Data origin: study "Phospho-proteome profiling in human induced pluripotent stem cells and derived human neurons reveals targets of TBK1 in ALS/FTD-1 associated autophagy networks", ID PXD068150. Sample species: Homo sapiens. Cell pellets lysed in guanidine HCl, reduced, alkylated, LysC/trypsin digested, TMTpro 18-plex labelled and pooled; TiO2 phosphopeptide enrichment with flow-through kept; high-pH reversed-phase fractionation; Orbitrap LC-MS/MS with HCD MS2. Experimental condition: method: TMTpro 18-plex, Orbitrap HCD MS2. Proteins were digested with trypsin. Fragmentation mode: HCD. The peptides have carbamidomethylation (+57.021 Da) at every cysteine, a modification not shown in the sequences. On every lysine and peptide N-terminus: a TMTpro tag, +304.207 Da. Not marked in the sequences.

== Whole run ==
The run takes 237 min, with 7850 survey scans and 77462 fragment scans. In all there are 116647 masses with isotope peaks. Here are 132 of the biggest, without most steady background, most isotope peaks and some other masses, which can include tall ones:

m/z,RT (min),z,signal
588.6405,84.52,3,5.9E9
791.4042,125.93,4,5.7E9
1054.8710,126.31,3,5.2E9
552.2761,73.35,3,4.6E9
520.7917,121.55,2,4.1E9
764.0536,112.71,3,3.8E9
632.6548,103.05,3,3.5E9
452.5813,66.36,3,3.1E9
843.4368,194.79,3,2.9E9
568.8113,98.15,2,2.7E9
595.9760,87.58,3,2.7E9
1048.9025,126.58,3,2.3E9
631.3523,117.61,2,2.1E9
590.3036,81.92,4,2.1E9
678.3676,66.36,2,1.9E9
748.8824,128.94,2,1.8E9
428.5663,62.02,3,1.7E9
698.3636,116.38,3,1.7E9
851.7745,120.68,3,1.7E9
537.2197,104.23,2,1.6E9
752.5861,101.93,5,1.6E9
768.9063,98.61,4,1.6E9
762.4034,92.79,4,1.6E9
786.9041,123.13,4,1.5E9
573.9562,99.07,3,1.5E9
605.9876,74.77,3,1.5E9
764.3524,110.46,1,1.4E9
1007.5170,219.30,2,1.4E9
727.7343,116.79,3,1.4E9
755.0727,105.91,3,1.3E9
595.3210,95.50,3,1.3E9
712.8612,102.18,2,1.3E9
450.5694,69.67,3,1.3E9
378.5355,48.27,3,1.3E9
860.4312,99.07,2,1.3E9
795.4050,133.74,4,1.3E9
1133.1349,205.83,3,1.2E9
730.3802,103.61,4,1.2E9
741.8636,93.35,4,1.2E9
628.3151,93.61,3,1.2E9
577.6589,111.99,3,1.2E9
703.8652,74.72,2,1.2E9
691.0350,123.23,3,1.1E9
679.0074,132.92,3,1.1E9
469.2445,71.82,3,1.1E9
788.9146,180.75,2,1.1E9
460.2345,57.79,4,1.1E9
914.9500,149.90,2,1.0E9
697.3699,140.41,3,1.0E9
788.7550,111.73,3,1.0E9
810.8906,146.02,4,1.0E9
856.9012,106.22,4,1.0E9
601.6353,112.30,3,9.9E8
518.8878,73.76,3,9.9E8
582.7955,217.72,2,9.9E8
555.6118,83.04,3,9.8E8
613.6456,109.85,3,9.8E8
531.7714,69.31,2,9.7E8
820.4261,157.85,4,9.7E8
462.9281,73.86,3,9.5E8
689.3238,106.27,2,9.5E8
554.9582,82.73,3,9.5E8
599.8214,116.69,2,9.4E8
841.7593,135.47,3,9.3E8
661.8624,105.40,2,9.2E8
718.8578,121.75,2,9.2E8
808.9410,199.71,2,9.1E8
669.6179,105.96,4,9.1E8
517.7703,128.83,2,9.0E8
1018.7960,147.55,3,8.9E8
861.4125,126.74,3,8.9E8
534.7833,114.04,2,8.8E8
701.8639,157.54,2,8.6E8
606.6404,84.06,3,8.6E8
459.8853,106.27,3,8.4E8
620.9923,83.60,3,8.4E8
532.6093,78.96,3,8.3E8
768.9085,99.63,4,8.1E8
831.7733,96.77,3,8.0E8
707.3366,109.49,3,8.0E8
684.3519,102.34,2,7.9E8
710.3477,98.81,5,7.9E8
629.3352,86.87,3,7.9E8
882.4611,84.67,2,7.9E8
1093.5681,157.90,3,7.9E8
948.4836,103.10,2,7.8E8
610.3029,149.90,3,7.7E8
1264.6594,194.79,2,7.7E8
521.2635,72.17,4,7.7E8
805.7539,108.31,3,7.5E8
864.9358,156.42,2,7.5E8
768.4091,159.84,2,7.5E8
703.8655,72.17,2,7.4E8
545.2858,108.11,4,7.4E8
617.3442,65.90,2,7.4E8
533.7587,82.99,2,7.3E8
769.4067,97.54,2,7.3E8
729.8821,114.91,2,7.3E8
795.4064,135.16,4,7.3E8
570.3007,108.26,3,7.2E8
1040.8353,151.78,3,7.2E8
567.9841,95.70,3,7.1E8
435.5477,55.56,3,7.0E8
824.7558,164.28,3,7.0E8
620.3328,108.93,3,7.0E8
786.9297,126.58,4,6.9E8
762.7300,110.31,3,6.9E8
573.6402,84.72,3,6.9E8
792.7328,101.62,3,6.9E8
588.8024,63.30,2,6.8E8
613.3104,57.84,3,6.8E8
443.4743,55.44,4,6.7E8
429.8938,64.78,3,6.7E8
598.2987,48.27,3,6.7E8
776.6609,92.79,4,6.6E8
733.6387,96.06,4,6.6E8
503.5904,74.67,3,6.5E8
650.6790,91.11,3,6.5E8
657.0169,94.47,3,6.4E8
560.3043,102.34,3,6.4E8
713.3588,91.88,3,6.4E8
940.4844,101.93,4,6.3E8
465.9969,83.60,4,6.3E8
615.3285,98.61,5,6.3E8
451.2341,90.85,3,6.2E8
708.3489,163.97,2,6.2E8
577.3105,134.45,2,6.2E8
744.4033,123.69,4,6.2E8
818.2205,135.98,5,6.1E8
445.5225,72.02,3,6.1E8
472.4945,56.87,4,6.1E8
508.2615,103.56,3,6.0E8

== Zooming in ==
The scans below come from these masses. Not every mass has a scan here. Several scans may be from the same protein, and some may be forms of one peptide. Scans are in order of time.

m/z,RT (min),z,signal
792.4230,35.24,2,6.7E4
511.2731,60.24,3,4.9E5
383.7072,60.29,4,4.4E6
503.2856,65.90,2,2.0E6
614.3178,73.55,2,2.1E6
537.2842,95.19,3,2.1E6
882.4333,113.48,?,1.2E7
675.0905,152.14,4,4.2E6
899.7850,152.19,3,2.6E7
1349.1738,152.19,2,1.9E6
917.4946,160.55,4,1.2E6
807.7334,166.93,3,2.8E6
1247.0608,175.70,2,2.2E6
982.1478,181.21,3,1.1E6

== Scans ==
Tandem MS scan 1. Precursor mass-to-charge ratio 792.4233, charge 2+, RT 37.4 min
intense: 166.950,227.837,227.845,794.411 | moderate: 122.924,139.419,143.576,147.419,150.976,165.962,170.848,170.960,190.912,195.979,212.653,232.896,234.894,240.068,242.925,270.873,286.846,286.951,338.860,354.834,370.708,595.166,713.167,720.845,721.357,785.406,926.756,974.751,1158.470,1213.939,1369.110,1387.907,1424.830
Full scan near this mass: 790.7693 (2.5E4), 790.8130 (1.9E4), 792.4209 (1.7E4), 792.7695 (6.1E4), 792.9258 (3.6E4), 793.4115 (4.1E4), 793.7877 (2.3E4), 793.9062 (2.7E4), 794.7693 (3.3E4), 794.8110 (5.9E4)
Plausible peptides: unidentified

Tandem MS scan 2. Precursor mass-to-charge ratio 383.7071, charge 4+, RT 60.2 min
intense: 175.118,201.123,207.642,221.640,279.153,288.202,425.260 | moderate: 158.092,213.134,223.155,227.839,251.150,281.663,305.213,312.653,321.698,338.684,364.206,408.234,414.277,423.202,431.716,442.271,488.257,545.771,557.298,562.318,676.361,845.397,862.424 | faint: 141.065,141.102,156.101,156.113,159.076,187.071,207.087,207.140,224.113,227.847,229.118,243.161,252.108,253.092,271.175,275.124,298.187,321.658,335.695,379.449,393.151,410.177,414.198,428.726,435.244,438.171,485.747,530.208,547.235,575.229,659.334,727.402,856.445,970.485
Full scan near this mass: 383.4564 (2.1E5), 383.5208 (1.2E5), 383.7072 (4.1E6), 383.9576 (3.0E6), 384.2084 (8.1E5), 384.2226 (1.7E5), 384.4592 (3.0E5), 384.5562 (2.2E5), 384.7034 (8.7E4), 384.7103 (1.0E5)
Plausible peptides:
* HDLGENHHLR, 0.99
From: Polypyrimidine tract-binding protein 1 (PTBP1, P26599) (or a close relative)
Peak identities:
158.092  y1-NH3
159.076  GE-CO internal
175.118  y1
187.071  GE internal
201.123  DL-CO internal
213.134  y3^2
221.640  b1^2
223.155  HL-CO internal
224.113  NH-CO internal
229.118  DL internal
251.150  HL internal
252.108  NH internal
271.175  y2-NH3
275.124  HH internal
279.153  b2^2
281.663  y4^2
288.202  y2
305.213  whole tag
335.695  b3^2
338.684  y5^2
364.206  b4^2
379.449  p-NH3^4
408.234  y3-NH3
414.198  LGEN internal
414.277  a1
423.202  y7-NH3^2
425.260  y3
428.726  b5^2
431.716  y7^2
438.171  GENH internal
442.271  b1
485.747  b6^2
488.257  y8^2
545.771  y9^2
557.298  b2
562.318  y4
659.334  y5-NH3
676.361  y5
727.402  b4
845.397  y7-NH3
856.445  b5
862.424  y7
970.485  b6

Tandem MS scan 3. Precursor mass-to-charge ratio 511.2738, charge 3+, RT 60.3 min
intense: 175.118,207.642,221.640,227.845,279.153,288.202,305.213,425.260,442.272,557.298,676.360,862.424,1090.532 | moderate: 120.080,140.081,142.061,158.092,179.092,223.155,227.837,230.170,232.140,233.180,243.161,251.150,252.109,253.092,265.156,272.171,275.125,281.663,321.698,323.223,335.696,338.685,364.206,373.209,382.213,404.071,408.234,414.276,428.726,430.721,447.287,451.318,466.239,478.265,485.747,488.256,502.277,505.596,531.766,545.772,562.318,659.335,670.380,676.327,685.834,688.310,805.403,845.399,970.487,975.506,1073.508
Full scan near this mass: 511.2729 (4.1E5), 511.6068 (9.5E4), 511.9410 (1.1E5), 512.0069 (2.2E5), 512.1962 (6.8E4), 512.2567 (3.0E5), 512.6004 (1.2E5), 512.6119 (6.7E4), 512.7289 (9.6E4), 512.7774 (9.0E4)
The same neutral mass as scan 2, at another charge and at about the same time. Recurring here: that scan's y3, y4, y4^2, y5, y5^2, y7, y8^2 and y9^2.
Plausible peptides:
* HDLGENHHLR, 0.99
From: Polypyrimidine tract-binding protein 1 (PTBP1, P26599) (or a close relative)
Peak identities:
158.092  y1-NH3
175.118  y1
221.640  b1^2
223.155  HL-CO internal
251.150  HL internal
252.109  NH internal
275.125  HH internal
279.153  b2^2
281.663  y4^2
288.202  y2
305.213  whole tag
335.696  b3^2
338.685  y5^2
364.206  b4^2
408.234  y3-NH3
414.276  a1
425.260  y3
428.726  b5^2
442.272  b1
485.747  b6^2
488.256  y8^2
505.596  p-NH3^3
545.772  y9^2
557.298  b2
562.318  y4
659.335  y5-NH3
670.380  b3
676.360  y5
805.403  y6
845.399  y7-NH3
862.424  y7
970.487  b6
975.506  y8
1073.508  y9-NH3
1090.532  y9

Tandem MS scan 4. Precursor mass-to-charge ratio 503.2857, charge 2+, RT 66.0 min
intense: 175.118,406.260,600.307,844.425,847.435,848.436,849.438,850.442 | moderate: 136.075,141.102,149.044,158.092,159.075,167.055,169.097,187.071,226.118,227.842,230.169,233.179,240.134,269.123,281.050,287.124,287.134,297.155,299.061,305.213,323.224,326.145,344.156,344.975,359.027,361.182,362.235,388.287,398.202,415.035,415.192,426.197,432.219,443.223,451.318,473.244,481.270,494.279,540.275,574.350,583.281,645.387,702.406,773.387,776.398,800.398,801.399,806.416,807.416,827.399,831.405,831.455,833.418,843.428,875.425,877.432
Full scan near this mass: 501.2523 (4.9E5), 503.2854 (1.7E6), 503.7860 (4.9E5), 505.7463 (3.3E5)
Plausible peptides:
* TPAAGER, 0.99
From: Borealin (CDCA8, Q53HL2)
Peak identities:
158.092  y1-NH3
175.118  y1
240.134  PAA internal
287.134  y2-NH3
297.155  PAAG internal
305.213  whole tag
344.156  y3-NH3
361.182  y3
406.260  b1
415.192  y4-NH3
426.197  PAAGE internal
432.219  y4
494.279  p-H2O^2
574.350  b3
583.281  y6-NH3
600.307  y6
645.387  b4
702.406  b5
831.455  b6

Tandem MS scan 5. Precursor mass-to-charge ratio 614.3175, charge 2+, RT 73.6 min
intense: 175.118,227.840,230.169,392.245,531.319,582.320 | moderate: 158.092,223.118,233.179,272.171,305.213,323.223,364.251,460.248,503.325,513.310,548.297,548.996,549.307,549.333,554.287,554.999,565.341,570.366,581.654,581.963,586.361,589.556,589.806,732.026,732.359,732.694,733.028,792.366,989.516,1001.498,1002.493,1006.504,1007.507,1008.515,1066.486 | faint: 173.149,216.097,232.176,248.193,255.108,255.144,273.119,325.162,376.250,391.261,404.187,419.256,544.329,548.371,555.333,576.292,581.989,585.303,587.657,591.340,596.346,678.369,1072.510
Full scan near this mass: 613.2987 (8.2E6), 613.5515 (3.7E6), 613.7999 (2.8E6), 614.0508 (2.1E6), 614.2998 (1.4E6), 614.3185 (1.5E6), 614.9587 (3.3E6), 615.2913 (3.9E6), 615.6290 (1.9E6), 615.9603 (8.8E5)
Plausible peptides:
* ATNSM[Oxidation]IDR, 0.90
From: Neural cell adhesion molecule L1 (L1CAM, P32004)
Peak identities:
158.092  y1-NH3
175.118  y1
273.119  y2-NH3
305.213  whole tag
376.250  b1
582.320  p-CH4SO^2
591.340  b3
678.369  b4
989.516  b7-CH4SO

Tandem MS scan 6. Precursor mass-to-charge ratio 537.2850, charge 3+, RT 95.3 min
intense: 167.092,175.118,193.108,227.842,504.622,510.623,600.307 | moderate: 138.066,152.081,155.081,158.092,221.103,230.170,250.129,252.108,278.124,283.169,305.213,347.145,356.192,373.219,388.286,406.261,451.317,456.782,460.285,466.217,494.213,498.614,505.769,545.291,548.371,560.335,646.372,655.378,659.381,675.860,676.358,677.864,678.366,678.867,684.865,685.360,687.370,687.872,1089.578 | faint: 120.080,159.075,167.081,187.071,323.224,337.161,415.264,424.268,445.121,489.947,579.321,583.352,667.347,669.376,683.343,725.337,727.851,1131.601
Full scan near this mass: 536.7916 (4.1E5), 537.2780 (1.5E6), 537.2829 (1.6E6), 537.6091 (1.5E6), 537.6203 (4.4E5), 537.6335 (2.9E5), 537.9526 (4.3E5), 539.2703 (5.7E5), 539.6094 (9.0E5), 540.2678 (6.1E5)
Against scan 4, this peptide measures about 604.28 Da heavier. Recurring here: scan 4's b1, y1 and y6.
Plausible peptides:
* TPGLRT[Phospho]PAAGER, 0.90
From: Borealin (CDCA8, Q53HL2)
Peak identities:
158.092  y1-NH3
175.118  y1
305.213  whole tag
406.261  b1
415.264  b5^2
424.268  PGLR internal
456.782  b6-H3PO4^2
504.622  p-H3PO4^3
505.769  b6^2
545.291  b7-H2O^2
560.335  b3
600.307  y6
669.376  b11-H3PO4^2
683.343  y7-H3PO4
1089.578  b7-H2O

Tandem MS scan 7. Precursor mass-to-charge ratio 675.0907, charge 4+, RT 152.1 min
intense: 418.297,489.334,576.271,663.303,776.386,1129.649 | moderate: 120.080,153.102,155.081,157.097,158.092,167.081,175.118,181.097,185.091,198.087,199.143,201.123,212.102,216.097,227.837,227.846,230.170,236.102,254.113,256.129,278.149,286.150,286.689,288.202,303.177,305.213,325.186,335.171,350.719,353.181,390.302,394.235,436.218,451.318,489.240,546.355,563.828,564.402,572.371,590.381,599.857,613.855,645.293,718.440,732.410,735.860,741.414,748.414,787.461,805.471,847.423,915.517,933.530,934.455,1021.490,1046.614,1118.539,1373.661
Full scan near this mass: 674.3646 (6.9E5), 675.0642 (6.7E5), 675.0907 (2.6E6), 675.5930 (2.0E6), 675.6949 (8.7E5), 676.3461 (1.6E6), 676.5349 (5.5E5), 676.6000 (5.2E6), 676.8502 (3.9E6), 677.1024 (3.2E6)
Plausible peptides:
* IATQSQIT[Phospho]PPGTPSSALSSGEQR, 0.99
From: Spindle and centriole-associated protein 1 (SPICE1, Q8N0Z3)
Peak identities:
155.081  PG internal
157.097  PS-CO internal
158.092  y1-NH3
167.081  PS-H2O internal
175.118  y1
185.091  PS internal
198.087  QS-H2O internal
201.123  LS internal
216.097  QS internal
256.129  PGT internal
286.150  y2-NH3
303.177  y2
305.213  whole tag
353.181  PPGT internal
390.302  a1
418.297  b1
489.240  y4
489.334  b2
572.371  b3-H2O
576.271  y5
590.381  b3
645.293  y6-H2O
663.303  y6
718.440  b4
735.860  y15^2
776.386  y7
787.461  b5-H2O
805.471  b5
847.423  y8
915.517  b6-H2O
933.530  b6
934.455  y9
1021.490  y10
1046.614  b7
1118.539  y11
1129.649  b8-H3PO4
1373.661  y14

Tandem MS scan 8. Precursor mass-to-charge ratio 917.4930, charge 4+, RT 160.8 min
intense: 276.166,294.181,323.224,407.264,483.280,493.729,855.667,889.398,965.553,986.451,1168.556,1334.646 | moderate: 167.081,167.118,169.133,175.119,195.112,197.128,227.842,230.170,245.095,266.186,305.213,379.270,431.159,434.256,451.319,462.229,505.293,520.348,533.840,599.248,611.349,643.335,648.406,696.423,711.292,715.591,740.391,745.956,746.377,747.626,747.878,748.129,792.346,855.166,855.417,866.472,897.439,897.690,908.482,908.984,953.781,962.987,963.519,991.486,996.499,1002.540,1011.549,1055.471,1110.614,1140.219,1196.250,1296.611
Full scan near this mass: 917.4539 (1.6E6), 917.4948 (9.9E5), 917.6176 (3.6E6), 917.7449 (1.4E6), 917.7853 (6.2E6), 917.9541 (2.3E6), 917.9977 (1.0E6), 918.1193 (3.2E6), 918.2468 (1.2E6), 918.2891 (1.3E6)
Plausible peptides:
* ETVKPVEVEEGESVVLPCNPPPSAEPLR, 0.90
From: Neural cell adhesion molecule L1 (L1CAM, P32004)
Peak identities:
175.119  y1
305.213  whole tag
434.256  b1
533.840  b4^2
696.423  b7^2
745.956  b8^2
866.472  y8
963.519  y9
1002.540  b13-H2O^2
1011.549  b13^2
1110.614  b15^2
1334.646  y12

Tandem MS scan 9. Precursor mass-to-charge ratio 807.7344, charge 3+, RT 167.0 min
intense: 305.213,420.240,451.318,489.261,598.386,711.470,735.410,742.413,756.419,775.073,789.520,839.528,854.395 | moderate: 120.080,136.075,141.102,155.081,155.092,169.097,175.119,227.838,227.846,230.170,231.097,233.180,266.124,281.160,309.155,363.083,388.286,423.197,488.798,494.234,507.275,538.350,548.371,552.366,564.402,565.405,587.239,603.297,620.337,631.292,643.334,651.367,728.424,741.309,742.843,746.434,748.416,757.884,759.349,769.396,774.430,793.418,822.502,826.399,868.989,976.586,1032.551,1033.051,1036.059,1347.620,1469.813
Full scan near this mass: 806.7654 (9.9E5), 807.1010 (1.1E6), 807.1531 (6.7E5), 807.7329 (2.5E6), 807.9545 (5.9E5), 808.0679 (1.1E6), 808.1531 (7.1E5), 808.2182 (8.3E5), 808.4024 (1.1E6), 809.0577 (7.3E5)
Plausible peptides:
* DS[Phospho]PGLPAS[Phospho]ANAHQLFK, 0.99
From: Ribosomal protein S6 kinase alpha-6 (RPS6KA6, Q9UK32)
Peak identities:
120.080  imm F
141.102  PA-CO internal
155.081  PG internal
169.097  PA internal
266.124  HQ internal
305.213  whole tag
420.240  b1
451.318  y1
488.798  y5^2
489.261  b2-H3PO4
587.239  b2
598.386  y2
643.334  b4-H3PO4
651.367  y9-H3PO4^2
711.470  y3
735.410  y11-H3PO4^2
741.309  b4
742.843  b12-H3PO4^2
756.419  b5-H3PO4
775.073  p-H3PO4^3
822.502  y4-NH3
826.399  a5
839.528  y4
854.395  b5
868.989  y14-H3PO4^2
976.586  y5
1347.620  b11-H3PO4
1469.813  y11-H3PO4

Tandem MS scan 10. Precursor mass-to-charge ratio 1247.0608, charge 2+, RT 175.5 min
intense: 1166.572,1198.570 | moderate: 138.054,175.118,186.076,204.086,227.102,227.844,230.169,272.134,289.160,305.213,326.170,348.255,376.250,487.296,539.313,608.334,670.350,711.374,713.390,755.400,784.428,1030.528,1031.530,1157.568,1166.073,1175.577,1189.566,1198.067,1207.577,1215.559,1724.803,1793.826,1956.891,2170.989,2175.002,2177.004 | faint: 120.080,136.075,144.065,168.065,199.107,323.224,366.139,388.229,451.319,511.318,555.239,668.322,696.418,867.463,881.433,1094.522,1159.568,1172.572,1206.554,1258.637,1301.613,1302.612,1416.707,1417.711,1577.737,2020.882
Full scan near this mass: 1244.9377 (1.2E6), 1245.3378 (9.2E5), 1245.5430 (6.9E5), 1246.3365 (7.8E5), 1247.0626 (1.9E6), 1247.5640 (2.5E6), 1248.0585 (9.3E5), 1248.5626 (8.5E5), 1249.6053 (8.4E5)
Plausible peptides:
* AYS[Phospho]FCGTVEYM[Oxidation]APEVVNR, 0.95
From: Ribosomal protein S6 kinase alpha-6 (RPS6KA6, Q9UK32) (or a close relative)
Peak identities:
120.080  imm F
136.075  imm Y
175.118  y1
272.134  y2-NH3
289.160  y2
305.213  whole tag
326.170  PEV internal
348.255  a1
376.250  b1
388.229  y3
487.296  y4
511.318  a2
539.313  b2
608.334  b3-H3PO4
713.390  y6
755.400  b4-H3PO4
784.428  y7
867.463  y8-CH4SO
1030.528  y9-CH4SO
1031.530  y9-CH4SO 13C
1094.522  y9
1159.568  y10-CH4SO
1172.572  b8-H3PO4
1198.067  p-H3PO4^2
1258.637  y11-CH4SO
1301.613  b9-H3PO4
1302.612  b9-H3PO4 13C
1416.707  y13-CH4SO
1417.711  y13-CH4SO 13C

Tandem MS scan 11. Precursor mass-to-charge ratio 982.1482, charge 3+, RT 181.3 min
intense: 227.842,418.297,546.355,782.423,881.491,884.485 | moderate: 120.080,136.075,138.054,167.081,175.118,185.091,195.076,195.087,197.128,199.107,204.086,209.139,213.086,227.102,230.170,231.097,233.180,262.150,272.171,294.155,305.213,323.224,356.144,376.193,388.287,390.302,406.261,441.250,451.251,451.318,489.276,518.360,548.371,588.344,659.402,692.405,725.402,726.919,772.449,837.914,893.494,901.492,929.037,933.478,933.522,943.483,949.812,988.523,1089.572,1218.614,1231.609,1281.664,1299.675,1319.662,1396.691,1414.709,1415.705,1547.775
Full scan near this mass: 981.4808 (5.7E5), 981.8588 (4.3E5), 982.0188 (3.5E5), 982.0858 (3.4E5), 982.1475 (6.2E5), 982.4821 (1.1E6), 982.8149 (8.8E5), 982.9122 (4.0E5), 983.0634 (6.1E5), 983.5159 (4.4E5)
Plausible peptides:
* LQPEESTETLDSS[Phospho]YVVGHVLNSR, 0.50
* LQPEESTETLDS[Phospho]SYVVGHVLNSR, 0.45
From: Spindle and centriole-associated protein 1 (SPICE1, Q8N0Z3)
Peak identities, taking the likeliest candidate:
136.075  imm Y
175.118  y1
195.087  GH internal
199.107  PE-CO internal
213.086  TE-H2O internal
227.102  PE internal
231.097  TE internal
262.150  y2
294.155  VGH internal
305.213  whole tag
356.144  PEE internal
376.193  y3
390.302  a1
418.297  b1
441.250  y8^2
489.276  y4
518.360  a2
546.355  b2
588.344  y5
725.402  y6
772.449  b4
782.423  y7
881.491  y8
901.492  b5
988.523  b6
1089.572  b7
1218.614  b8
1299.675  y12-H3PO4
1319.662  b9
1414.709  y13-H3PO4
1415.705  b10-NH3
1547.775  b11

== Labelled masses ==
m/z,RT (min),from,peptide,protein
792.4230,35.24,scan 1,unknown,-
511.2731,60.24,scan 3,HDLGENHHLR,PTBP1 (or a close relative)
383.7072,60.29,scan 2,HDLGENHHLR,PTBP1 (or a close relative)
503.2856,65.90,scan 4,TPAAGER,CDCA8
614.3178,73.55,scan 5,ATNSM[Oxidation]IDR,L1CAM
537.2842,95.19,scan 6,TPGLRT[Phospho]PAAGER,CDCA8
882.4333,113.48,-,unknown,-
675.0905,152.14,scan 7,IATQSQIT[Phospho]PPGTPSSALSSGEQR,SPICE1
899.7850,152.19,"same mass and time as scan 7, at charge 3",IATQSQIT[Phospho]PPGTPSSALSSGEQR,SPICE1
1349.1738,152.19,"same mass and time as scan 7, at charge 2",IATQSQIT[Phospho]PPGTPSSALSSGEQR,SPICE1
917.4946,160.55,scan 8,ETVKPVEVEEGESVVLPCNPPPSAEPLR,L1CAM
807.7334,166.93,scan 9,DS[Phospho]PGLPAS[Phospho]ANAHQLFK,RPS6KA6
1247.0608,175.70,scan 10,AYS[Phospho]FCGTVEYM[Oxidation]APEVVNR,RPS6KA6 (or a close relative)
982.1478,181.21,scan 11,LQPEESTETLDSS[Phospho]YVVGHVLNSR (site uncertain),SPICE1

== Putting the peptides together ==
- Scans 4 and 6: 2 peptides of Borealin (CDCA8, Q53HL2). These scans cover residues 199-210 of its 280 residues.
- Scans 5 and 8: 2 peptides of Neural cell adhesion molecule L1 (L1CAM, P32004). These scans cover residues 141-168 and 231-238 of its 1257 residues.
- Scans 7 and 11: 2 peptides of Spindle and centriole-associated protein 1 (SPICE1, Q8N0Z3). These scans cover residues 228-250 and 266-288 of its 855 residues.
- Scans 9 and 10: 2 peptides of Ribosomal protein S6 kinase alpha-6 (RPS6KA6, Q9UK32). These scans cover residues 230-247 and 371-386 of its 745 residues. 1 of the peptides could also come from a close relative.